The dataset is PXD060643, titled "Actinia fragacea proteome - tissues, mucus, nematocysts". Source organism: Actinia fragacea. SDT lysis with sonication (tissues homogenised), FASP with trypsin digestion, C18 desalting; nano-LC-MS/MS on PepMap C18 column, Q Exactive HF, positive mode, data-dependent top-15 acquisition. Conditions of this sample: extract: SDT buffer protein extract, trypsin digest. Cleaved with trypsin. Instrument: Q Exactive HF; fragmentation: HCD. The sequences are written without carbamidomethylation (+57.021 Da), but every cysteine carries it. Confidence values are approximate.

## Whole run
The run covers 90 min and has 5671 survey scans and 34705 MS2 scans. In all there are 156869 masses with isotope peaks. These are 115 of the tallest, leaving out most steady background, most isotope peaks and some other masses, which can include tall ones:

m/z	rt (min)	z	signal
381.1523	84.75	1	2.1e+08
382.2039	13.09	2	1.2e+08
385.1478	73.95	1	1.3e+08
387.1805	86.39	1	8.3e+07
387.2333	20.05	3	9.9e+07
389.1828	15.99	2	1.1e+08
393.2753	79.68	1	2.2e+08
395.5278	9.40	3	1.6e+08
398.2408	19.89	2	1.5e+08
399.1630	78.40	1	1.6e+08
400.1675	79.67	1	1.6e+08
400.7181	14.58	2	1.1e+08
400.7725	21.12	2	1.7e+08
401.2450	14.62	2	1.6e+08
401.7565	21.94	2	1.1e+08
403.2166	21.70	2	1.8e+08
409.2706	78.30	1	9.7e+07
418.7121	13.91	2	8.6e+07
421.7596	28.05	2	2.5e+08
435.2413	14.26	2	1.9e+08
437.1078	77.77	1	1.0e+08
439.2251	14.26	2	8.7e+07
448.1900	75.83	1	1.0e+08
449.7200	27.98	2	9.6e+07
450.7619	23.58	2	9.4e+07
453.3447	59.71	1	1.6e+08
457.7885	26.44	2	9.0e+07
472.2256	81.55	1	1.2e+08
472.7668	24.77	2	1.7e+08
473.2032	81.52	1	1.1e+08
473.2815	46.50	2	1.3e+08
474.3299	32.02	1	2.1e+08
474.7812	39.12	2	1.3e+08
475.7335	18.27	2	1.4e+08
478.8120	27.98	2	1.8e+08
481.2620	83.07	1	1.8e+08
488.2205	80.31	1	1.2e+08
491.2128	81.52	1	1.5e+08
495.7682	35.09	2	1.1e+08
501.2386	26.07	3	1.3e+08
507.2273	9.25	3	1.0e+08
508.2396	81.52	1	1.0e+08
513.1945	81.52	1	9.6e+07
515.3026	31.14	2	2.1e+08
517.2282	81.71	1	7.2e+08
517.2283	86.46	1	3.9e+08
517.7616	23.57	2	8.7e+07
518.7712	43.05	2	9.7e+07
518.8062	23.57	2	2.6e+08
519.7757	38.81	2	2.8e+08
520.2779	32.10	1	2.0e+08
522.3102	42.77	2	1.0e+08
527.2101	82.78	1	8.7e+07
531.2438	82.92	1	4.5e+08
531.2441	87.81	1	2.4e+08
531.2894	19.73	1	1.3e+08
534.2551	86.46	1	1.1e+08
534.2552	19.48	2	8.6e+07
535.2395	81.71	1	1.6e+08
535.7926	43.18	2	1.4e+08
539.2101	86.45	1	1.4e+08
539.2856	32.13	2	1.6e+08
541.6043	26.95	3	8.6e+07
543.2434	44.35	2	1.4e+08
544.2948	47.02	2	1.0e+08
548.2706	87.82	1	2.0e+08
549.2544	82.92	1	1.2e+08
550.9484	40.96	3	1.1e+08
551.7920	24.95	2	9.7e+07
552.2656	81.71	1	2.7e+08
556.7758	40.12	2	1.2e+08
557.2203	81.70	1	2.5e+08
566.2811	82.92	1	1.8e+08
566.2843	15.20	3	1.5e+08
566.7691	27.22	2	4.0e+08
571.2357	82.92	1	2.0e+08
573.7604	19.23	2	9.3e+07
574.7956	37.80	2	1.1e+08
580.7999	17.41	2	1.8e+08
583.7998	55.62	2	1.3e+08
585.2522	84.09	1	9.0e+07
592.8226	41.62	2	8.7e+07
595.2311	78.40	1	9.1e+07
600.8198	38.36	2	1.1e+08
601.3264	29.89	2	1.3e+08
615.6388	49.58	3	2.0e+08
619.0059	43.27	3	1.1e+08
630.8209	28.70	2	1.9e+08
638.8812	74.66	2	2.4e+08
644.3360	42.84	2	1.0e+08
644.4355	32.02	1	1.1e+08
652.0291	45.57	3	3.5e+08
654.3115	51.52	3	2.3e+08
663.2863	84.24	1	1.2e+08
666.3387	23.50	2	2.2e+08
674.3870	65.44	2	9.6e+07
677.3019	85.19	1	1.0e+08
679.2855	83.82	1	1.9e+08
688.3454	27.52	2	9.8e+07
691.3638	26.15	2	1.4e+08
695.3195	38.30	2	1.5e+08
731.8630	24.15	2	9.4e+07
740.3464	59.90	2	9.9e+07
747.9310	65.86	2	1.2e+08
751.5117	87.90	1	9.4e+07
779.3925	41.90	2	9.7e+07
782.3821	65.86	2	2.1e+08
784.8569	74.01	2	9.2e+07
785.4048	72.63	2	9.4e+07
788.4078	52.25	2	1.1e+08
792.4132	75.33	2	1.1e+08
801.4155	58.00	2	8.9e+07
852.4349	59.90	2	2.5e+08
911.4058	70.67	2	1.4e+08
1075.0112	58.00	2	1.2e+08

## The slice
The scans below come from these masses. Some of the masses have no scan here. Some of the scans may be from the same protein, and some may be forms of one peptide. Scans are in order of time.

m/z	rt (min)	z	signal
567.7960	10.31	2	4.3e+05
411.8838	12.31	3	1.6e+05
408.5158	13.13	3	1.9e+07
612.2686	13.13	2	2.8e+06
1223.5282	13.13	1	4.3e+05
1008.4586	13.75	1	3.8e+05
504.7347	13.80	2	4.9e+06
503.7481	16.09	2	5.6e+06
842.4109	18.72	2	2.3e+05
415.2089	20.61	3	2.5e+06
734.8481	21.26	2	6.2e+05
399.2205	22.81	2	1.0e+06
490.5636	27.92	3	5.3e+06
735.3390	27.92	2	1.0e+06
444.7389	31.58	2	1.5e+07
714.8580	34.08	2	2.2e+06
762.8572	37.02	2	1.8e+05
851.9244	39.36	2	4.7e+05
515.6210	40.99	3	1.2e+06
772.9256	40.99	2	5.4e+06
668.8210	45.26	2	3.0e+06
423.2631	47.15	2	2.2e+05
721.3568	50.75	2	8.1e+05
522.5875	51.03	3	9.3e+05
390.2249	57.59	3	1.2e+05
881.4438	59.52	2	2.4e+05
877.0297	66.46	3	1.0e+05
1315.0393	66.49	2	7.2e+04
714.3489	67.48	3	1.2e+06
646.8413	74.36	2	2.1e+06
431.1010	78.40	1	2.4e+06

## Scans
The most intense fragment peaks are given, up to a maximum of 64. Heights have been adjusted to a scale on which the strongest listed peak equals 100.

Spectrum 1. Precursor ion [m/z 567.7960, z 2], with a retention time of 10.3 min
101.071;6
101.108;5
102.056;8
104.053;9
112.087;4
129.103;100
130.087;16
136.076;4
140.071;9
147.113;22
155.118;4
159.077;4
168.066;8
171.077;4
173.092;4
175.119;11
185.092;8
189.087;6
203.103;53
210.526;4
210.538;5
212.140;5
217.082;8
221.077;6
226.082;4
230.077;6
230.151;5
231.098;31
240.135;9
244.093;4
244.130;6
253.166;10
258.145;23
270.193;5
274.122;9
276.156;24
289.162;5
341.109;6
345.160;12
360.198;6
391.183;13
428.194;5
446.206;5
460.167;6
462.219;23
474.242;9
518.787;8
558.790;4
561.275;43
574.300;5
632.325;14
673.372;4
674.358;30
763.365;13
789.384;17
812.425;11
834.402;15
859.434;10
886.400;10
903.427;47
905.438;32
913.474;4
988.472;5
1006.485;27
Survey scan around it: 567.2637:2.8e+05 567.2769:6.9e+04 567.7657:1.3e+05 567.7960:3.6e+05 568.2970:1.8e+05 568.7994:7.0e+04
Best hit: KTAAMAVADEK [very high]
Protein: peptidylprolyl isomerase (LOC116303842, A0A6P8ISL5, Actinia tenebrosa)
Fragment ions:
- y1-H2O, 129.103
- y9, 905.438
- y10, 1006.485
- y2, 276.156
- y2-H2O, 258.145
- y4, 462.219
- y1, 147.113
- y1-NH3, 130.087
- y8, 834.402
- y6, 632.325
- y7, 763.365
- y3, 391.183
- int(AAMA), 345.160
- b9, 859.434
- Imm-M, 104.053
- int(AAM), 274.122
- Imm-E, 102.056
- int(TAA), 244.130
- b2, 230.151
- a1, 101.108
- b10, 988.472
- b6, 574.300
- b2-H2O, 212.140
- parent-H2O++, 558.790
- b7, 673.372
Probably mixed in: TENDLSNANR, charge 2, m/z 567.26; its peaks: y1 175.119, b2 231.098, y2 289.162, y3 360.198, b4 460.167, y4 474.242, y5 561.275, y6 674.358, y7 789.384, y8 903.427

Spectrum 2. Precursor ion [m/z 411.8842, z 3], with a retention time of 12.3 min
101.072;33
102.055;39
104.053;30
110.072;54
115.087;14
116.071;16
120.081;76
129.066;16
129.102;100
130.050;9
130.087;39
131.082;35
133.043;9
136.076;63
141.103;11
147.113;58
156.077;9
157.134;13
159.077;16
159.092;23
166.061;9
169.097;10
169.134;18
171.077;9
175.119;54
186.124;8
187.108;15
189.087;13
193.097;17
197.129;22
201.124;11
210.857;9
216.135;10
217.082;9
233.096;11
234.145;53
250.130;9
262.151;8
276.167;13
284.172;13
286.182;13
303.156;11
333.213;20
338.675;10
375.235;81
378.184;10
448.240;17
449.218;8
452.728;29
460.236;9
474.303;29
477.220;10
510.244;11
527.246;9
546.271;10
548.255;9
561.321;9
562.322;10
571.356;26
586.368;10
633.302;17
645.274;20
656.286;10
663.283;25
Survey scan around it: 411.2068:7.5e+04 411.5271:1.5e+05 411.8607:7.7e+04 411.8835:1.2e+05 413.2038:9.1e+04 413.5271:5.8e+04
Best hit: GPNHAADPVVTR [very high]
Protein: ADP-ribose pyrophosphatase, mitochondrial-like (LOC116291026, A0A6P8HC54, Actinia tenebrosa)
Fragment ions:
- y3, 375.235
- y1, 175.119
- Imm-H, 110.072
- y4, 474.303
- y5, 571.356
- b7, 663.283
- b7-H2O, 645.274
- y5++, 286.182
- y2, 276.167
- b5, 477.220
- b6, 548.255

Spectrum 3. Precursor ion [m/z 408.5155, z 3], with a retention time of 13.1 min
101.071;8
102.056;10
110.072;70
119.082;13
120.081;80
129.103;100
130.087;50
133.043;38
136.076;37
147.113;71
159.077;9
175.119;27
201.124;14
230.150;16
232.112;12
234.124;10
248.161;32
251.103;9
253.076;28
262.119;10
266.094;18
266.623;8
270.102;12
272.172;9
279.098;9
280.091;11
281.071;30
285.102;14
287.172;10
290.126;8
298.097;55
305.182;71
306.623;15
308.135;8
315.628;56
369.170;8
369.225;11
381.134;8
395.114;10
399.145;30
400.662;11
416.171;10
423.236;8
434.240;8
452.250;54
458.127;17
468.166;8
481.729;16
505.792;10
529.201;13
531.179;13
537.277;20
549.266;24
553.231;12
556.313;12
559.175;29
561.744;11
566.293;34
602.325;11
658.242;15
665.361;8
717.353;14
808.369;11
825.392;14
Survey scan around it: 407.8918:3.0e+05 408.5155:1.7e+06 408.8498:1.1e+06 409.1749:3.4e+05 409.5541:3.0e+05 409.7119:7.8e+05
Best hit: TCHCVNFGTK [very high]
Protein: Cysteine and glycine-rich protein 1-like (LOC116306377, A0A6P8IYN5, Actinia tenebrosa)
Fragment ions:
- y1-H2O, 129.103
- Imm-F, 120.081
- y1, 147.113
- y3, 305.182
- Imm-H, 110.072
- int(CH), 298.097
- y4, 452.250
- y1-NH3, 130.087
- Imm-C(cam), 133.043
- y5, 566.293
- y2, 248.161
- b3, 399.145
- b4, 559.175
- y5-NH3, 549.266
- int(CHC), 458.127
- y2-H2O, 230.150
- y8++, 481.729
- b5, 658.242
- y7, 825.392
- a4, 531.179
- y9-NH3++, 553.231
- int(CH-CO), 270.102
- y7-NH3, 808.369
- y9++, 561.744
- b4++, 280.091
- y3-H2O, 287.172
- int(NF), 262.119
- int(NF-CO), 234.124
- int(GT), 159.077
- y4-H2O, 434.240
- b3-H2O, 381.134
- y6, 665.361

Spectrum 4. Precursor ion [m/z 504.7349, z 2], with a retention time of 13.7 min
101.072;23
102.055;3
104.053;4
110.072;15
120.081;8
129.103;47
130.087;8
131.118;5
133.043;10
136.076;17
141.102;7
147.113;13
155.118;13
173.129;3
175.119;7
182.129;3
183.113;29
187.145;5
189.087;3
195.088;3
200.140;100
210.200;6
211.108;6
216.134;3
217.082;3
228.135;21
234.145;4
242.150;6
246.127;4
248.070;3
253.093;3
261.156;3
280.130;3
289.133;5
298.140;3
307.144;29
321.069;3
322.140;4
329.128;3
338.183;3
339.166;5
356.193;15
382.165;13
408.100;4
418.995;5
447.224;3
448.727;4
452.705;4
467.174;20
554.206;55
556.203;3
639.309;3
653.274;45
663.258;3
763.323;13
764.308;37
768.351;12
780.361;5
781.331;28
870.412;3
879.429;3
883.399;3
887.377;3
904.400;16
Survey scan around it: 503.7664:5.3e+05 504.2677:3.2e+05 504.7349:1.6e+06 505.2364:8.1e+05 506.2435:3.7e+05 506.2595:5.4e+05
Best hit: NLQVSCCK [very high]
Protein: Nucleosome assembly protein 1-like 1 (LOC116308635, A0A6P8J4J7, Actinia tenebrosa)
Fragment ions:
- a2, 200.140
- y4, 554.206
- y1-H2O, 129.103
- y5, 653.274
- y6-NH3, 764.308
- y2, 307.144
- y6, 781.331
- Imm-Q, 101.072
- b2, 228.135
- y3, 467.174
- b3, 356.193
- y1, 147.113
- y6-H2O++, 382.165
- y6-H2O, 763.323
- Imm-C(cam), 133.043
- y1-NH3, 130.087
- b2-NH3, 211.108
- int(LQ), 242.150
- b3-NH3, 339.166
- y2-H2O, 289.133
- int(SCC), 408.100
- b3-H2O, 338.183
- int(CC), 321.069
- int(SC), 248.070

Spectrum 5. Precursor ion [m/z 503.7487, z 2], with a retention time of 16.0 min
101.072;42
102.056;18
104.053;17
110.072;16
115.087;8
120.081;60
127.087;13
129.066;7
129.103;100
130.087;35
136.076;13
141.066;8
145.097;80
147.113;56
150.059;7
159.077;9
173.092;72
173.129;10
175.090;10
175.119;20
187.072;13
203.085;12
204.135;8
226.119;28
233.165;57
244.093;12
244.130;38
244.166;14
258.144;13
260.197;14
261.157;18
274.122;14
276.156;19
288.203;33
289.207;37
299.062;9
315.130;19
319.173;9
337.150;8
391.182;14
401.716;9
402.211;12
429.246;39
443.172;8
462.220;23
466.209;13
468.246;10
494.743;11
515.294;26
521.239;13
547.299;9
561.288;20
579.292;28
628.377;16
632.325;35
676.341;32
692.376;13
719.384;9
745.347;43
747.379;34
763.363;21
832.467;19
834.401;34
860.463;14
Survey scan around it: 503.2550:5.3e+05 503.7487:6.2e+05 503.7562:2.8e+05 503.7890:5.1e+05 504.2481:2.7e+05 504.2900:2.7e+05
Against scan 1, this peptide measures about 128.09 Da lighter. Shared peaks include scan 1's y1, y2, y3, y4, y6, y7 and y8.
Best hit: TAAMAVADEK [very high]
Protein: peptidylprolyl isomerase (LOC116303842, A0A6P8ISL5, Actinia tenebrosa)
Fragment ions:
- y1-H2O, 129.103
- a2, 145.097
- b2, 173.092
- y1, 147.113
- b3, 244.130
- y6, 632.325
- y1-NH3, 130.087
- y8, 834.401
- b3-H2O, 226.119
- y4, 462.220
- y7, 763.363
- y5, 561.288
- y2, 276.156
- Imm-E, 102.056
- Imm-M, 104.053
- y3, 391.182
- int(AAM), 274.122
- y2-H2O, 258.144
- parent-H2O++, 494.743

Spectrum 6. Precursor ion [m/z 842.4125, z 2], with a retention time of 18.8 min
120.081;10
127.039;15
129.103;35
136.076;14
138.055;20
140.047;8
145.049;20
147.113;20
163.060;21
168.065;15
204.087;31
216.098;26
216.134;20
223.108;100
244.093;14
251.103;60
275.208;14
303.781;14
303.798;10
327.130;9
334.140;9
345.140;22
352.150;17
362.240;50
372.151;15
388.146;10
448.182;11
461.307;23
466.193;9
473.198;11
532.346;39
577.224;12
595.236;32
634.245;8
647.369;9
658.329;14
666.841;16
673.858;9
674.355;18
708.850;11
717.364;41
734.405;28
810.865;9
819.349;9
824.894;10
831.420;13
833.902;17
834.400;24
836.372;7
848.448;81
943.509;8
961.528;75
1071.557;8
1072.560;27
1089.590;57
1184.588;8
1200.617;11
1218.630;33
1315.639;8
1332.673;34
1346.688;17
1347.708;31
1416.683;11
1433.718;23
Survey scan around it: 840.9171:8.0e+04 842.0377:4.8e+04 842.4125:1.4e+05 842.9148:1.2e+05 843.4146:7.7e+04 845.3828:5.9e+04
Best hit: SYTNEQLNSDAVSKK [very high]
Protein: peptidylprolyl isomerase (LOC116303842, A0A6P8ISL5, Actinia tenebrosa)
Fragment ions:
- a2, 223.108
- y8, 848.448
- y9, 961.528
- b2, 251.103
- y10, 1089.590
- y3, 362.240
- y13++, 717.364
- y5, 532.346
- y1-H2O, 129.103
- y12, 1332.673
- y11, 1218.630
- b5, 595.236
- y7, 734.405
- y10-NH3, 1072.560
- int(TN), 216.098
- parent-NH3++ isotope, 834.400
- y13, 1433.718
- y4, 461.307
- int(TNE), 345.140
- y1, 147.113
- int(SK), 216.134
- b3, 352.150
- parent-NH3++, 833.902
- y12++, 666.841
- int(NEQ), 372.151
- int(NE), 244.093
- y12-NH3++, 658.329
- Imm-Y, 136.076
- y2, 275.208
- y8-NH3, 831.420
- b5-H2O, 577.224
- y13-NH3++, 708.850
- b4-H2O, 448.182
- int(TNEQ), 473.198
- y13-NH3, 1416.683
- y11-H2O, 1200.617
- int(NSDA), 388.146
- b3-H2O, 334.140
- b7-NH3, 819.349
- b4, 466.193
- y6, 647.369
- int(TNE-H2O), 327.130
- y12-NH3, 1315.639
- b7, 836.372

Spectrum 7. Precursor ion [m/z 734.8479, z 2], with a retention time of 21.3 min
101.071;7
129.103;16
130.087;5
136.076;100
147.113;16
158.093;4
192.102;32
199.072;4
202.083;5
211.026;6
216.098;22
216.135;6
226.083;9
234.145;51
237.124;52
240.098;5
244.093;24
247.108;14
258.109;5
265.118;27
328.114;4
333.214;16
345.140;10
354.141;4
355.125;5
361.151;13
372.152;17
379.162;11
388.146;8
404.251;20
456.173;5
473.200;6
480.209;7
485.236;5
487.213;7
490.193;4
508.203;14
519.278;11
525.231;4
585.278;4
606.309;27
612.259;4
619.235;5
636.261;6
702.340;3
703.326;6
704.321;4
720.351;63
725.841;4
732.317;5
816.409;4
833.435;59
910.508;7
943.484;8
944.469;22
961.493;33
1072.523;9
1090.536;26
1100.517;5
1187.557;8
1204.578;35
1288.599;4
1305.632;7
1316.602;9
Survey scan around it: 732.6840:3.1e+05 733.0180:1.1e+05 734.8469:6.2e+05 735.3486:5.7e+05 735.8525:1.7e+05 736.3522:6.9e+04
Best hit: YTNEQLNSDAVSK [very high]
Protein: peptidylprolyl isomerase (LOC116303842, A0A6P8ISL5, Actinia tenebrosa)
Fragment ions:
- Imm-Y, 136.076
- y7, 720.351
- y8, 833.435
- a2, 237.124
- y2, 234.145
- y11, 1204.578
- y9, 961.493
- b2, 265.118
- y6, 606.309
- y10, 1090.536
- int(NE), 244.093
- y9-NH3, 944.469
- int(TN), 216.098
- y4, 404.251
- int(NEQ), 372.152
- y1-H2O, 129.103
- y1, 147.113
- y3, 333.214
- b2-H2O, 247.108
- b4, 508.203
- b3-H2O, 361.151
- y5, 519.278
- b3, 379.162
- int(TNE), 345.140
- int(NE-H2O), 226.083
- y10-H2O, 1072.523
- int(NSDA), 388.146
- y9-H2O, 943.484
- y11-NH3, 1187.557
- Imm-Q, 101.071
- y12, 1305.632
- a4, 480.209
- y7-NH3, 703.326
- b5, 636.261
- int(TNEQ), 473.200
- y2-H2O, 216.135
- int(EQ-H2O), 240.098
- y1-NH3, 130.087
- b5-NH3, 619.235
- int(EQ), 258.109
- int(NS), 202.083
- int(NEQL), 485.236
- b6-NH3, 732.317
- parent-H2O++, 725.841
- b4-H2O, 490.193
- int(NEQ-H2O), 354.141
- y12-NH3, 1288.599
- y8-NH3, 816.409
- y7-H2O, 702.340

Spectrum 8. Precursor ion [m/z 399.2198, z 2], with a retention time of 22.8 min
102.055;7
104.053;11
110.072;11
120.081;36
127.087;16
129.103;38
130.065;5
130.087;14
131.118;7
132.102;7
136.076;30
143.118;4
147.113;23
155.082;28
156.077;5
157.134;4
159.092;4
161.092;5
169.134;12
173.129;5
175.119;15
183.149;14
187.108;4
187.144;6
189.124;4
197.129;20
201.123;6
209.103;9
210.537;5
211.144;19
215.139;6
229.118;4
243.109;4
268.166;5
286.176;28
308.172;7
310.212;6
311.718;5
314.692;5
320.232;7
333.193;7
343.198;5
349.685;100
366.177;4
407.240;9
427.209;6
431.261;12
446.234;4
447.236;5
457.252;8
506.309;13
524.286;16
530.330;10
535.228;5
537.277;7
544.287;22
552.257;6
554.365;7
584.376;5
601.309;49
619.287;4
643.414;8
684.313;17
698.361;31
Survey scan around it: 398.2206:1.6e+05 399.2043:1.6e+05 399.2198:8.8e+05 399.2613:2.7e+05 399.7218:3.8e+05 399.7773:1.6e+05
Best hit: VPGPNWK [very high]
Protein: Collagen triple helix repeat-containing protein 1-like (LOC116299076, A0A6P8I8I3, Actinia tenebrosa)
Fragment ions:
- y6++, 349.685
- y5, 601.309
- y1-H2O, 129.103
- y6, 698.361
- y1, 147.113
- y4, 544.287
- b2, 197.129
- y1-NH3, 130.087
- a2, 169.134
- y2, 333.193
- int(PGPNW), 552.257
- y3, 447.236
- Imm-W, 159.092
- int(PGPN), 366.177

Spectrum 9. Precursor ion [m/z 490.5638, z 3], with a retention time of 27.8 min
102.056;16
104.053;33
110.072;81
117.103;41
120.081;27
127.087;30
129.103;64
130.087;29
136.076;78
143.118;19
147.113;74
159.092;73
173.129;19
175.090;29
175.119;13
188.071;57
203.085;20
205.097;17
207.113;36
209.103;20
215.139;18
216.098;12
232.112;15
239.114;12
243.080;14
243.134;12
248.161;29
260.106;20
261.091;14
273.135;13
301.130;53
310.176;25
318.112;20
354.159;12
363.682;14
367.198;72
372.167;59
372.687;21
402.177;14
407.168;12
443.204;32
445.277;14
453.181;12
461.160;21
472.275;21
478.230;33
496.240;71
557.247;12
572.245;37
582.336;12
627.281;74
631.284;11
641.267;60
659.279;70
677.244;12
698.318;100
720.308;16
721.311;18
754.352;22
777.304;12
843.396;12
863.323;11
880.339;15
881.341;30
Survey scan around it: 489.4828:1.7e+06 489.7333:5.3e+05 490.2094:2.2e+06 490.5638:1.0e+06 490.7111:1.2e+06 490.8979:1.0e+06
Best hit: AYHAESIAMEGYK [very high]
Protein: Cysteine and glycine-rich protein 1-like (LOC116306377, A0A6P8IYN5, Actinia tenebrosa)
Fragment ions:
- y6, 698.318
- Imm-H, 110.072
- Imm-Y, 136.076
- y5, 627.281
- y1, 147.113
- y3, 367.198
- y4, 496.240
- b6, 659.279
- y1-H2O, 129.103
- b6-H2O, 641.267
- b3, 372.167
- int(YH), 301.130
- b5, 572.245
- a2, 207.113
- Imm-M, 104.053
- y4-H2O, 478.230
- b4, 443.204
- y1-NH3, 130.087
- int(AM-CO), 175.090
- y2, 310.176
- b7-H2O, 754.352
- int(AM), 203.085
- int(HA), 209.103
- int(MEG), 318.112
- Imm-E, 102.056
- int(ME-H2O), 243.080
- int(ME), 261.091
- int(YH-CO), 273.135
- b8, 843.396
- b3-H2O, 354.159
- a6, 631.284

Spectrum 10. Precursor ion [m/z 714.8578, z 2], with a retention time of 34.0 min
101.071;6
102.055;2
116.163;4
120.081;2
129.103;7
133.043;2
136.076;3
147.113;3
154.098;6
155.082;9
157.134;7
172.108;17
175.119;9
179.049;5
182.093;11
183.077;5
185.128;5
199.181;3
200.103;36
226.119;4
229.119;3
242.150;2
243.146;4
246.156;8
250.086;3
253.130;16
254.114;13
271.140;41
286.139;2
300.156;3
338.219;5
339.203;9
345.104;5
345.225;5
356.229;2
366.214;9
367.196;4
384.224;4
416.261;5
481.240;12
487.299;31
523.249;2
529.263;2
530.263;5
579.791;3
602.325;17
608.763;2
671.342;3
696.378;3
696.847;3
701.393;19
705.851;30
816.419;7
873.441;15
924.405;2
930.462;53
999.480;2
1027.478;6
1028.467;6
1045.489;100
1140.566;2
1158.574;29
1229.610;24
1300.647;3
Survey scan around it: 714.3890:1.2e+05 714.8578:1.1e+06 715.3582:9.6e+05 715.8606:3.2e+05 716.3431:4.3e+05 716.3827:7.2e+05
Best hit: QAALN[Deamidated]GGDVDAAVAR [very high]
Protein: Metalloendopeptidase (LOC116301401, A0A6P8IHZ4, Actinia tenebrosa)
Fragment ions:
- y11, 1045.489
- y10, 930.462
- b3, 271.140
- b2, 200.103
- y5, 487.299
- parent-H2O++, 705.851
- y12, 1158.574
- y13, 1229.610
- y7, 701.393
- y6, 602.325
- a2, 172.108
- b3-H2O, 253.130
- y9, 873.441
- b3-NH3, 254.114
- b5-H2O, 481.240
- b2-H2O, 182.093
- y1, 175.119
- b4-H2O, 366.214
- y2, 246.156
- y8, 816.419
- int(AL-CO), 157.134
- y11-NH3, 1028.467
- a1, 101.071
- y11-H2O, 1027.478
- b2-NH3, 183.077
- y4, 416.261
- int(AL), 185.128
- y3, 345.225
- int(N[Deamidated]GGD), 345.104
- a3, 243.146
- b4-NH3, 367.196
- b4, 384.224
- int(ALN[Deamidated]), 300.156
- y12++, 579.791
- y14, 1300.647
- int(LN[Deamidated]), 229.119
- b10-H2O, 924.405
- int(LN[Deamidated]G), 286.139
- y11++, 523.249
- a4, 356.229
- int(AAV), 242.150
- y12-H2O, 1140.566

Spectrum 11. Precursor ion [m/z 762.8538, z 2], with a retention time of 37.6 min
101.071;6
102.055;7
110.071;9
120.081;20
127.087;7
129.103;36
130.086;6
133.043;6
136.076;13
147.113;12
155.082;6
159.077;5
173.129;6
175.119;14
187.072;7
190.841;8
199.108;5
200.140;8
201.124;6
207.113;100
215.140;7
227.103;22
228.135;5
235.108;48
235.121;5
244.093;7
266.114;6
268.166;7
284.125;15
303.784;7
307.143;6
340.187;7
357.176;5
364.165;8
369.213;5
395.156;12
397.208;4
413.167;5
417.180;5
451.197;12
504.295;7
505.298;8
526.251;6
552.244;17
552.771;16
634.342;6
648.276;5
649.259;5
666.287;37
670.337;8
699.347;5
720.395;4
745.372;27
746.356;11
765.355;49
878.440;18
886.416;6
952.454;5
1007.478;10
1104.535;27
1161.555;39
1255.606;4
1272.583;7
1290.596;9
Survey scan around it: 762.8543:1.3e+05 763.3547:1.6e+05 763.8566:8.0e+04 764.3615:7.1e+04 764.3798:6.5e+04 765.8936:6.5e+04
Best hit: SFEGPEIVNTSGCK [very high]
Protein: Nucleosome assembly protein 1-like 1 (LOC116308635, A0A6P8J4J7, Actinia tenebrosa)
Fragment ions:
- a2, 207.113
- y7, 765.355
- b2, 235.108
- y6, 666.287
- y1-H2O, 129.103
- y10, 1104.535
- int(PE), 227.103
- Imm-F, 120.081
- y8, 878.440
- y5, 552.244
- y10++, 552.771
- int(EGP), 284.125
- y1, 147.113
- y4, 451.197
- y9, 1007.478
- y12, 1290.596
- y3, 364.165
- int(GP-CO), 127.087
- int(EG), 187.072
- y12-H2O, 1272.583
- int(PEI), 340.187
- Imm-E, 102.055
- int(GP), 155.082
- y1-NH3, 130.086
- y2, 307.143
- int(EGP-H2O), 266.114
- Imm-C(cam), 133.043
- y6-H2O, 648.276
- int(EGPE), 413.167
- y6-NH3, 649.259
- int(EG-CO), 159.077
- int(PE-CO), 199.108
- int(GPEI), 397.208

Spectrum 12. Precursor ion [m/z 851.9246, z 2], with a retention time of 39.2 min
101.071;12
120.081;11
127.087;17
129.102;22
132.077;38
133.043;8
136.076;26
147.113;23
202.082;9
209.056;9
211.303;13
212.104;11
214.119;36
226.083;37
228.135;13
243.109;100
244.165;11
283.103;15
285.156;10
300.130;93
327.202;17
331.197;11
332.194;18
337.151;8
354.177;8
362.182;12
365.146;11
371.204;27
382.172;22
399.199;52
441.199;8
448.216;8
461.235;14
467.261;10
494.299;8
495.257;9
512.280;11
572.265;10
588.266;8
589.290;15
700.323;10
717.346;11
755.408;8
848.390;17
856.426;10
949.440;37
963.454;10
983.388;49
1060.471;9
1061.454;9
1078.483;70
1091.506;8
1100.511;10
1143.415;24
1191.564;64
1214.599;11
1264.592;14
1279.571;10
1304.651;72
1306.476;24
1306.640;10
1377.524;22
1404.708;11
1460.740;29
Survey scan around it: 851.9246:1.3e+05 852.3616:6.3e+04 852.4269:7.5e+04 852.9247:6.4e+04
Best hit: NQGVLIETMQQENAK [very high]
Protein: Deoxyuridine 5'-triphosphate nucleotidohydrolase (LOC116296262, A0A6P8HUM0, Actinia tenebrosa)
Fragment ions:
- b2, 243.109
- b3, 300.130
- y11, 1304.651
- y9, 1078.483
- y10, 1191.564
- b4, 399.199
- b2-NH3, 226.083
- y8, 949.440
- y13, 1460.740
- a4, 371.204
- y1, 147.113
- b4-NH3, 382.172
- y1-H2O, 129.102
- y3, 332.194
- y7, 848.390
- y5, 589.290
- b3-NH3, 283.103
- y4, 461.235
- Imm-Q, 101.071
- y6, 717.346
- b5, 512.280
- int(QGV), 285.156
- y6-NH3, 700.323
- y5-NH3, 572.265
- y9-NH3, 1061.454
- y9-H2O, 1060.471
- b5-NH3, 495.257

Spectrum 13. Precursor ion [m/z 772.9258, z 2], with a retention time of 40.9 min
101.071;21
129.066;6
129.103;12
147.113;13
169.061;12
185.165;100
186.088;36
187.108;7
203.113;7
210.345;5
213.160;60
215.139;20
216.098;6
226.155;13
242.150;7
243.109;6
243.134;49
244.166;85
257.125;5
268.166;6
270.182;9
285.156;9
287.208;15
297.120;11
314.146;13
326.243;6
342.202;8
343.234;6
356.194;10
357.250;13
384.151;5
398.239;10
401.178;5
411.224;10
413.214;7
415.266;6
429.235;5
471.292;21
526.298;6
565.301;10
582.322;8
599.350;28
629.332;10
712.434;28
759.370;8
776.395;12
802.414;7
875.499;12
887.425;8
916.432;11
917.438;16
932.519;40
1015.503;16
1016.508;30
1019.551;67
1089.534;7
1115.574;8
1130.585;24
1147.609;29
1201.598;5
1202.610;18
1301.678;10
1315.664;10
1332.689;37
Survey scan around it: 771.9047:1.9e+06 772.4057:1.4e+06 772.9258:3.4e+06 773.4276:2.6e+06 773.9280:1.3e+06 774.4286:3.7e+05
Best hit: LVGQQSGYIQNLPK [very high]
Protein: Nucleosome assembly protein 1-like 1 (LOC116308635, A0A6P8J4J7, Actinia tenebrosa)
Fragment ions:
- a2, 185.165
- y2, 244.166
- y9, 1019.551
- b2, 213.160
- y8, 932.519
- y12, 1332.689
- int(GQ), 186.088
- y10, 1147.609
- y6, 712.434
- y5, 599.350
- y10-NH3, 1130.585
- Imm-Q, 101.071
- y4, 471.292
- int(GQQ), 314.146
- y1, 147.113
- y2-H2O, 226.155
- y3, 357.250
- y1-H2O, 129.103
- y7, 875.499
- int(IQN), 356.194
- b4, 398.239
- b12, 1301.678
- y12-NH3, 1315.664
- y11-H2O++, 629.332
- y10-H2O++, 565.301
- int(VGQ), 285.156
- b3, 270.182
- y5-NH3, 582.322
- int(VGQQ), 413.214
- int(IQ), 242.150
- b5, 526.298
- int(QN), 243.109
- int(QS), 216.098
- int(GQQS), 401.178
- int(QQ), 257.125
Probably mixed in: LEVSVVDEQNSPVK, charge 2, m/z 771.90; its peaks: b2 243.134, b3 342.202, y3 343.234, b4 429.235, y8 916.432, y9 1015.503, y11 1201.598

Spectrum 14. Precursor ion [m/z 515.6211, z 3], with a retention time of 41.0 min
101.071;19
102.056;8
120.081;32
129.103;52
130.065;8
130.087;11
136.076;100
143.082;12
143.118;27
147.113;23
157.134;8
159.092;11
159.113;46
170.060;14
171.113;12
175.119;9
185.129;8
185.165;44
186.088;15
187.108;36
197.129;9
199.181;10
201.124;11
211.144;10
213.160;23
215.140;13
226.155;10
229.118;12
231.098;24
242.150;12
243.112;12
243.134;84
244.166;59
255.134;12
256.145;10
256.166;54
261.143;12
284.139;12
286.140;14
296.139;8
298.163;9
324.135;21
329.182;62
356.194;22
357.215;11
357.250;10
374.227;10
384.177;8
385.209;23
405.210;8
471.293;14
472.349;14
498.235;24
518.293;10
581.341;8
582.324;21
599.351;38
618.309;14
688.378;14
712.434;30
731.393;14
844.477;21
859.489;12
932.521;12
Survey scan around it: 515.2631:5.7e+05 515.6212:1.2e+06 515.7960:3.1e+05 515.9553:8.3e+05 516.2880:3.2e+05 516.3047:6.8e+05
The same neutral mass as scan 13, at another charge and at about the same time. The peaks in common include that scan's b2, y1, y2, y3, y4, y5, y6 and y8.
Best hit: LVGQQSGYIQNLPK [very high]
Protein: Nucleosome assembly protein 1-like 1 (LOC116308635, A0A6P8J4J7, Actinia tenebrosa)
Fragment ions:
- Imm-Y, 136.076
- y2, 244.166
- y1-H2O, 129.103
- a2, 185.165
- y5, 599.351
- y6, 712.434
- y1, 147.113
- b2, 213.160
- int(IQN), 356.194
- y5-NH3, 582.324
- Imm-Q, 101.071
- y4, 471.293
- y8, 932.521
- y1-NH3, 130.087
- y3, 357.250
- y2-H2O, 226.155

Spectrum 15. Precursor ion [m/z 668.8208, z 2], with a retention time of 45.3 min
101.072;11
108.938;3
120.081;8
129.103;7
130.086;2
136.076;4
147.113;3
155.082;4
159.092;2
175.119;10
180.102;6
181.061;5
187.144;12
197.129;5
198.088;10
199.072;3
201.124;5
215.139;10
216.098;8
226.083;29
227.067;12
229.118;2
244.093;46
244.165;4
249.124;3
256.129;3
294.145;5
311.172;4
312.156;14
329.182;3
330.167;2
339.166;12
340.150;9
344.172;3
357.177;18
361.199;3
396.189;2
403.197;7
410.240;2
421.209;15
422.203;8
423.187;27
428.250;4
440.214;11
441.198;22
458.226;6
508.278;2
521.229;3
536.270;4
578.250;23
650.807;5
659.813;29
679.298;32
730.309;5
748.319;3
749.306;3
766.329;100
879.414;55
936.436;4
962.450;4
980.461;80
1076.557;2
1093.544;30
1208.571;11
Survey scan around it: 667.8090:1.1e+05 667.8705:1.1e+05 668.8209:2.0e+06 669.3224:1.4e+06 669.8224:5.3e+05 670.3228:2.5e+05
Best hit: QDITLSTGCWR [very high]
Protein: Metalloendopeptidase (LOC116301401, A0A6P8IHZ4, Actinia tenebrosa)
Fragment ions:
- y6, 766.329
- y8, 980.461
- y7, 879.414
- b2, 244.093
- y5, 679.298
- y9, 1093.544
- b2-H2O, 226.083
- parent-H2O++, 659.813
- y4, 578.250
- b4-NH3, 441.198
- b3, 357.177
- int(DIT-H2O), 312.156
- int(IT-CO), 187.144
- b2-NH3, 227.067
- b3-H2O, 339.166
- y7++, 440.214
- a1, 101.072
- y10, 1208.571
- y1, 175.119
- int(IT), 215.139
- y5++, 340.150
- a2, 216.098
- b4, 458.226
- int(LS), 201.124
- int(IT-H2O), 197.129
- y8-H2O, 962.450
- y2, 361.199
- a3, 329.182
- y6-NH3, 749.306
- y6-H2O, 748.319
- y2-NH3, 344.172
- y3, 521.229
- Imm-W, 159.092
- int(DI), 229.118
- int(DIT), 330.167

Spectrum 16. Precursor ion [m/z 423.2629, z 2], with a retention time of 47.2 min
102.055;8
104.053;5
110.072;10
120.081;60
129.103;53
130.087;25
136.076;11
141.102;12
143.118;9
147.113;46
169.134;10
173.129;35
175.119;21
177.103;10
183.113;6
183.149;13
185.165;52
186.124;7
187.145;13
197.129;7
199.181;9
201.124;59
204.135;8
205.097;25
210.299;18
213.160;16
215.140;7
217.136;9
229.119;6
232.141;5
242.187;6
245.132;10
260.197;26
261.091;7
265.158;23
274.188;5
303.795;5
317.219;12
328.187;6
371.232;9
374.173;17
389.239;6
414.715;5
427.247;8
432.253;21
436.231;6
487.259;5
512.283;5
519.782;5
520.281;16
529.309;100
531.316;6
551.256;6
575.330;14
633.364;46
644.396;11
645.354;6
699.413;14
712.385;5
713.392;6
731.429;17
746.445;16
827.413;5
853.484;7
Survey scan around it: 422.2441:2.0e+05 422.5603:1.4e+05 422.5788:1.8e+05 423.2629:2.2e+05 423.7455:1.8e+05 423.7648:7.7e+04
Best hit: VLLMELK [very high]
Protein: MICOS complex subunit (LOC116293192, A0A6P8HJ88, Actinia tenebrosa)
Fragment ions:
- y1-H2O, 129.103
- a2, 185.165
- y5, 633.364
- y1, 147.113
- y2, 260.197
- y1-NH3, 130.087
- int(LME), 374.173
- y4, 520.281
- b2, 213.160
- y6, 746.445
- b6, 699.413
- y3-H2O, 371.232
- Imm-E, 102.055
- y2-H2O, 242.187
- y3, 389.239
- int(LLME), 487.259
- Imm-M, 104.053

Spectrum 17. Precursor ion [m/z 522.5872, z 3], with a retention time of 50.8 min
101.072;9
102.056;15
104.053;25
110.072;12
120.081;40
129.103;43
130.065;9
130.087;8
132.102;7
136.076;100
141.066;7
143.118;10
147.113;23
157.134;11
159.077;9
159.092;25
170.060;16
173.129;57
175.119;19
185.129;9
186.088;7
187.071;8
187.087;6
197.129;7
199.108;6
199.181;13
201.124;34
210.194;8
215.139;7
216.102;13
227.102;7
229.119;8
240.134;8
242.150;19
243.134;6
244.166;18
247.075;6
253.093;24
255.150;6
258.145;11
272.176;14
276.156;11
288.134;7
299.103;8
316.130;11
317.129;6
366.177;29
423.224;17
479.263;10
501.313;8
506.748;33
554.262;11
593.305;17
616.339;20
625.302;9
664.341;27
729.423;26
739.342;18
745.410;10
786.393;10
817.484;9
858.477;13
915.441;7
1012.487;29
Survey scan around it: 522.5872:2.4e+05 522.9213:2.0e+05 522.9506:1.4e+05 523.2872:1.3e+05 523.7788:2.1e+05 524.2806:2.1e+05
Best hit: DHLINAYNAMFEK [very high]
Protein: peptidylprolyl isomerase (LOC116303842, A0A6P8ISL5, Actinia tenebrosa)
Fragment ions:
- Imm-Y, 136.076
- y1-H2O, 129.103
- Imm-F, 120.081
- b9++, 506.748
- b9, 1012.487
- b3, 366.177
- b6, 664.341
- Imm-M, 104.053
- b2, 253.093
- y1, 147.113
- y6, 739.342
- y3, 423.224
- b5, 593.305
- Imm-E, 102.056
- Imm-H, 110.072
- y4, 554.262
- y2-H2O, 258.145
- y2, 276.156
- b4, 479.263
- y5, 625.302
- y1-NH3, 130.087
- b4++, 240.134
- int(NA), 186.088
- int(NAM), 317.129

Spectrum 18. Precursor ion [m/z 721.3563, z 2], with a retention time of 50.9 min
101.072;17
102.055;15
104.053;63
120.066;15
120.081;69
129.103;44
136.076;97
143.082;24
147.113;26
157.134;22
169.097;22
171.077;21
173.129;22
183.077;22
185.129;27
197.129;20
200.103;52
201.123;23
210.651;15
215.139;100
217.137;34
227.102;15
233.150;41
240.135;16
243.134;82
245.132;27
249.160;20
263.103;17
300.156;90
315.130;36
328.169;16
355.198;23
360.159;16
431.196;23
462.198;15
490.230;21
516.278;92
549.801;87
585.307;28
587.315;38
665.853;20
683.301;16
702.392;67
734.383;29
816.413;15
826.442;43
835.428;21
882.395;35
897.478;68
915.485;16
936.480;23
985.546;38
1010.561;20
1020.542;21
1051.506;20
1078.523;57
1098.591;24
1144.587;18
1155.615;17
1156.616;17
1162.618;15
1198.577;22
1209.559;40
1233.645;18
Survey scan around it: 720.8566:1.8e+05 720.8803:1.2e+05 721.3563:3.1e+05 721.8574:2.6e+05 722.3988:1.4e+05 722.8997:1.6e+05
Best hit: unassigned

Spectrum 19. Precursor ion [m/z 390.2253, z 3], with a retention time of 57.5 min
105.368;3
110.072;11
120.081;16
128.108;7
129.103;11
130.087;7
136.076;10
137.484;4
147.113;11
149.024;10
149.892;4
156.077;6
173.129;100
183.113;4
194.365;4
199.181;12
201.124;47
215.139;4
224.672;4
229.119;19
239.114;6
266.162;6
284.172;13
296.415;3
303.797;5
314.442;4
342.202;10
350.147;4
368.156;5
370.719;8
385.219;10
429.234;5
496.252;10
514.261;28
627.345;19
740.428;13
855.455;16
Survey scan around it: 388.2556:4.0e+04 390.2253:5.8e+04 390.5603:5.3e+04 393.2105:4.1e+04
Best hit: SLLDLIETHK [very high]
Protein: Metabotropic glutamate receptor 8-like (LOC116297229, A0A6P8I172, Actinia tenebrosa)
Fragment ions:
- a2, 173.129
- b2, 201.124
- y4, 514.261
- int(LD), 229.119
- y5, 627.345
- y7, 855.455
- y2, 284.172
- y6, 740.428
- y1, 147.113
- Imm-H, 110.072
- y1-H2O, 129.103
- y3, 385.219
- y4-H2O, 496.252
- int(LLD), 342.202
- y6++, 370.719
- y1-NH3, 130.087
- y2-H2O, 266.162
- int(TH), 239.114
- int(ETH), 368.156
- b4, 429.234
- int(ETH-H2O), 350.147
- b2-H2O, 183.113

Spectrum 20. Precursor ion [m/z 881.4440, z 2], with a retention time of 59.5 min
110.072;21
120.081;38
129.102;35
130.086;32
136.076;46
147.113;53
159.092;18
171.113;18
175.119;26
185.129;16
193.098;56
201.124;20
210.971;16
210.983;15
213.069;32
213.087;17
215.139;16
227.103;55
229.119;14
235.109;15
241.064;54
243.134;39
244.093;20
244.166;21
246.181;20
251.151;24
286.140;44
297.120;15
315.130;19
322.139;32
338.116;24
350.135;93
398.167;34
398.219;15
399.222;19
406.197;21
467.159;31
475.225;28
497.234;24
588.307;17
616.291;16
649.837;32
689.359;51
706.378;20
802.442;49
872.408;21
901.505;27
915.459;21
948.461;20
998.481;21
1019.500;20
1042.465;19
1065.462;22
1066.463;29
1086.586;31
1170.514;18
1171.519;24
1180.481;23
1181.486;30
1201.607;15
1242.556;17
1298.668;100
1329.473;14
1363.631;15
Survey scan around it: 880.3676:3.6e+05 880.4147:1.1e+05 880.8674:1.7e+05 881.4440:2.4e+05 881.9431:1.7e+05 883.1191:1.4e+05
Best hit: AVDIGTWAYSPEVEPK [high]
Protein: Metabotropic glutamate receptor 8-like (LOC116297229, A0A6P8I172, Actinia tenebrosa)
Fragment ions:
- y1, 147.113
- Imm-Y, 136.076
- b3, 286.140
- y1-H2O, 129.102
- y1-NH3, 130.086
- y2, 244.166
- y9, 1019.500
- y8, 948.461
- b4, 399.222
- Imm-W, 159.092
- b2, 171.113
- y12, 1363.631

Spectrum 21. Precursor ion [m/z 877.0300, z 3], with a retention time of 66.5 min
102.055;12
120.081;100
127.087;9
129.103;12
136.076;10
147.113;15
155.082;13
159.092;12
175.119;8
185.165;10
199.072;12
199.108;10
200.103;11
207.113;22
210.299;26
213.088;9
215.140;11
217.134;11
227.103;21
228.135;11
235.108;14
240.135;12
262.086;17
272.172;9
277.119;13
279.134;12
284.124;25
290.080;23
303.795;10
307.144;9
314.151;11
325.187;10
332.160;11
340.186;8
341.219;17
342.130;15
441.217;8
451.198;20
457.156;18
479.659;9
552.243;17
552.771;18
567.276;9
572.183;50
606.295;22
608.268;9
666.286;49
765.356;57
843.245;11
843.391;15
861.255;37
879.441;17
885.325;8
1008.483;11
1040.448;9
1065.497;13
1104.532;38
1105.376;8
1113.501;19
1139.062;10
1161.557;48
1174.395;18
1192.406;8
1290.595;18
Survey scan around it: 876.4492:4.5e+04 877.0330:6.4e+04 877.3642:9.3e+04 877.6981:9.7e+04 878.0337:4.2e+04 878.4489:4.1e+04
Compared with scan 11, the neutral mass is about 1104.38 Da heavier. Shared peaks include scan 11's y2, y4, y5, y6, y7, y10, y10++ and y12.
Best hit: CEPDEDDPFSFEGPEIVNTSGCK [very high]
Protein: Nucleosome assembly protein 1-like 1 (LOC116308635, A0A6P8J4J7, Actinia tenebrosa)
Fragment ions:
- Imm-F, 120.081
- y7, 765.356
- int(PDEDD), 572.183
- y6, 666.286
- y11, 1161.557
- y10, 1104.532
- b7, 861.255
- int(EGP), 284.124
- b2, 290.080
- int(FS-CO), 207.113
- int(EP), 227.103
- y4, 451.198
- y12, 1290.595
- int(PDED), 457.156
- b10-H2O, 1174.395
- y10++, 552.771
- y5, 552.243
- a2, 262.086
- y1, 147.113
- int(EPD), 342.130
- int(FS), 235.108
- int(GP), 155.082
- int(FE), 277.119
- Imm-E, 102.055
- y1-H2O, 129.103
- int(PFS), 332.160
- b7-H2O, 843.245
- int(PFS-H2O), 314.151
- int(EP-CO), 199.108
- int(GP-CO), 127.087
- int(PD), 213.088
- int(PFSFE), 608.268
- y2, 307.144
- b10, 1192.406
- b9, 1105.376
- int(PEI), 340.186

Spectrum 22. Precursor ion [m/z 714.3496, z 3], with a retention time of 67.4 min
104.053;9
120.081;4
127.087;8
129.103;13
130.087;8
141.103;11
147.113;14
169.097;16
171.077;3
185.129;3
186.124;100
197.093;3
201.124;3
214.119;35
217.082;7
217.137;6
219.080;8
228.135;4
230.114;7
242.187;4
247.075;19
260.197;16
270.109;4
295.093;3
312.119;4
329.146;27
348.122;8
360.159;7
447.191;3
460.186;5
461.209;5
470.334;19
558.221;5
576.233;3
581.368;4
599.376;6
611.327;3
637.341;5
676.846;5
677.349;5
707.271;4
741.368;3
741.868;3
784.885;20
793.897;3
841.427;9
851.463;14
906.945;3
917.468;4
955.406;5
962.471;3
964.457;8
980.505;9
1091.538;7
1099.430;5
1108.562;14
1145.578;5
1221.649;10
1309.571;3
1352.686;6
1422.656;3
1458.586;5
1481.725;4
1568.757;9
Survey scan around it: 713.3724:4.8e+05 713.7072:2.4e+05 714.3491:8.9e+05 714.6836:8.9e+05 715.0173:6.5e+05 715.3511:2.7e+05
Best hit: NVDMISEMIQEHDEPILK [very high]
Protein: Nucleosome assembly protein 1-like 1 (LOC116308635, A0A6P8J4J7, Actinia tenebrosa)
Fragment ions:
- a2, 186.124
- b2, 214.119
- b3, 329.146
- y13++, 784.885
- int(DM), 247.075
- y4, 470.334
- y2, 260.197
- y1, 147.113
- y9, 1108.562
- y7, 851.463
- y1-H2O, 129.103
- y10, 1221.649
- y13, 1568.757
- Imm-M, 104.053
- y14++, 841.427
- y8, 980.505
- int(SEM), 348.122
- int(DM-CO), 219.080
- y16++, 964.457
- y1-NH3, 130.087
- y9-NH3, 1091.538
- int(SE), 217.082
- int(DMI), 360.159
- y11, 1352.686
- y5, 599.376
- y11++ isotope, 677.349
- b4, 460.186
- y11++, 676.846
- int(MISE), 461.209
- y2-H2O, 242.187
- y5-H2O, 581.368
- y12, 1481.725
- b3-NH3, 312.119
- y12++ isotope, 741.868
- int(IS), 201.124
- int(DMIS), 447.191
- y12++, 741.368
- y10++, 611.327
- y15++, 906.945
- b2-NH3, 197.093

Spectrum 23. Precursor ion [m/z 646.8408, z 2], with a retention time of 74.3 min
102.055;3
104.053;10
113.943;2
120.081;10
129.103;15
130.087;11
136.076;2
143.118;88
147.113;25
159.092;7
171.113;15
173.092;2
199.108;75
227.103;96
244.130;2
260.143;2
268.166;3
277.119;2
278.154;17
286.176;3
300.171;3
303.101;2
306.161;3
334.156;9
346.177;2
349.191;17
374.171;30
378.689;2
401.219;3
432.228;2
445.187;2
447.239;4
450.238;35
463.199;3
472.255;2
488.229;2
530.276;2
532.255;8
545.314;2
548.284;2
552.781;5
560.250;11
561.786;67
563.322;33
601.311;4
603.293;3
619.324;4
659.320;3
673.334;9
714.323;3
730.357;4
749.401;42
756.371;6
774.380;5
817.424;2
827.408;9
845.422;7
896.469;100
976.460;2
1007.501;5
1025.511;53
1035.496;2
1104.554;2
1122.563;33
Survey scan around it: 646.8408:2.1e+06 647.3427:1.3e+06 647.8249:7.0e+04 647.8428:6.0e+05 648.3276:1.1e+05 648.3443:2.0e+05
Best hit: GIPEFWLTAMK [very high]
Protein: Nucleosome assembly protein 1-like 1 (LOC116308635, A0A6P8J4J7, Actinia tenebrosa)
Fragment ions:
- y7, 896.469
- int(PE), 227.103
- a2, 143.118
- int(PE-CO), 199.108
- y9++, 561.786
- y8, 1025.511
- y6, 749.401
- y4, 450.238
- y9, 1122.563
- y5, 563.322
- int(PEF), 374.171
- y1, 147.113
- y2, 278.154
- y3, 349.191
- b2, 171.113
- y1-H2O, 129.103
- y1-NH3, 130.087
- int(PEFW), 560.250
- Imm-M, 104.053
- Imm-F, 120.081
- int(PEFWL), 673.334
- int(FW), 334.156
- Imm-W, 159.092
- y9-H2O++, 552.781
- y8-H2O, 1007.501
- int(PEFWLT), 774.380
- b6, 730.357
- int(FWL), 447.239
- int(WL), 300.171
- int(WLT), 401.219
- int(FW-CO), 306.161
- int(EFW), 463.199
- Imm-E, 102.055
- int(LTA), 286.176
- b3, 268.166
- y5-H2O, 545.314
- int(EFW-H2O), 445.187
- int(TA), 173.092
- int(WLTA), 472.255
- int(EF), 277.119
- y2-H2O, 260.143
- y9-H2O, 1104.554
- int(FWLT), 548.284
- y4-H2O, 432.228

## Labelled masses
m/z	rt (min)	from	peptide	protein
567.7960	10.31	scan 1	KTAAMAVADEK	peptidylprolyl isomerase (A0A6P8ISL5)
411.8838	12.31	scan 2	GPNHAADPVVTR	ADP-ribose pyrophosphatase, mitochondrial-like (A0A6P8HC54)
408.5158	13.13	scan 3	TCHCVNFGTK	Cysteine and glycine-rich protein 1-like (A0A6P8IYN5)
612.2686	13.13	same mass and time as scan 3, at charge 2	TCHCVNFGTK	Cysteine and glycine-rich protein 1-like (A0A6P8IYN5)
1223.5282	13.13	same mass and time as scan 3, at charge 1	TCHCVNFGTK	Cysteine and glycine-rich protein 1-like (A0A6P8IYN5)
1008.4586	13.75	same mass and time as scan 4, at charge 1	NLQVSCCK	Nucleosome assembly protein 1-like 1 (A0A6P8J4J7)
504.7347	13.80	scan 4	NLQVSCCK	Nucleosome assembly protein 1-like 1 (A0A6P8J4J7)
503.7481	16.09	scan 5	TAAMAVADEK	peptidylprolyl isomerase (A0A6P8ISL5)
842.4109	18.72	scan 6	SYTNEQLNSDAVSKK	peptidylprolyl isomerase (A0A6P8ISL5)
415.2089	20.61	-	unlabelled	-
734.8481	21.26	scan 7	YTNEQLNSDAVSK	peptidylprolyl isomerase (A0A6P8ISL5)
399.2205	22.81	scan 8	VPGPNWK	Collagen triple helix repeat-containing protein 1-like (A0A6P8I8I3)
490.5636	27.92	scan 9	AYHAESIAMEGYK	Cysteine and glycine-rich protein 1-like (A0A6P8IYN5)
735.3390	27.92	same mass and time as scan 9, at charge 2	AYHAESIAMEGYK	Cysteine and glycine-rich protein 1-like (A0A6P8IYN5)
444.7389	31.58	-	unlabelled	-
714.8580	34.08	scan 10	QAALN[Deamidated]GGDVDAAVAR	Metalloendopeptidase (A0A6P8IHZ4)
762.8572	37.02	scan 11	SFEGPEIVNTSGCK	Nucleosome assembly protein 1-like 1 (A0A6P8J4J7)
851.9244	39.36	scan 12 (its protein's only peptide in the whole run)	NQGVLIETMQQENAK	Deoxyuridine 5'-triphosphate nucleotidohydrolase (A0A6P8HUM0) (rests on one peptide)
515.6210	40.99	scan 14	LVGQQSGYIQNLPK	Nucleosome assembly protein 1-like 1 (A0A6P8J4J7)
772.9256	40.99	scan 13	LVGQQSGYIQNLPK	Nucleosome assembly protein 1-like 1 (A0A6P8J4J7)
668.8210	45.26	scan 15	QDITLSTGCWR	Metalloendopeptidase (A0A6P8IHZ4)
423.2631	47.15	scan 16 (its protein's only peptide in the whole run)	VLLMELK	MICOS complex subunit (A0A6P8HJ88) (rests on one peptide)
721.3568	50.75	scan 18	unlabelled	-
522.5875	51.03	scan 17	DHLINAYNAMFEK	peptidylprolyl isomerase (A0A6P8ISL5)
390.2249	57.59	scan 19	SLLDLIETHK	Metabotropic glutamate receptor 8-like (A0A6P8I172)
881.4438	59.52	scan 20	AVDIGTWAYSPEVEPK	Metabotropic glutamate receptor 8-like (A0A6P8I172)
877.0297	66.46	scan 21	CEPDEDDPFSFEGPEIVNTSGCK	Nucleosome assembly protein 1-like 1 (A0A6P8J4J7)
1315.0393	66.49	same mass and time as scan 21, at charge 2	CEPDEDDPFSFEGPEIVNTSGCK	Nucleosome assembly protein 1-like 1 (A0A6P8J4J7)
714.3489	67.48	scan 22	NVDMISEMIQEHDEPILK	Nucleosome assembly protein 1-like 1 (A0A6P8J4J7)
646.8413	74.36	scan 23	GIPEFWLTAMK	Nucleosome assembly protein 1-like 1 (A0A6P8J4J7)
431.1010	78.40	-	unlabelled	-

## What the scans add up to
- Scans 1, 5, 6, 7 and 17: 5 peptides of peptidylprolyl isomerase (LOC116303842, A0A6P8ISL5, Actinia tenebrosa). These scans cover residues 9-23, 57-69 and 91-101 of its 235 residues.
- Scans 3 and 9: 2 peptides of Cysteine and glycine-rich protein 1-like (LOC116306377, A0A6P8IYN5, Actinia tenebrosa). These scans cover residues 23-35 and 66-75 of its 223 residues.
- Scans 4, 11, 13, 14, 21, 22 and 23: 6 peptides of Nucleosome assembly protein 1-like 1 (LOC116308635, A0A6P8J4J7, Actinia tenebrosa). These scans cover residues 46-59, 70-77, 178-206 and 260-282 of its 414 residues.
- Scans 10 and 15: 2 peptides of Metalloendopeptidase (LOC116301401, A0A6P8IHZ4, Actinia tenebrosa). These scans cover residues 46-60 and 135-145 of its 315 residues.
- Scans 19 and 20: 2 peptides of Metabotropic glutamate receptor 8-like (LOC116297229, A0A6P8I172, Actinia tenebrosa). These scans cover residues 116-125 and 481-496 of its 893 residues.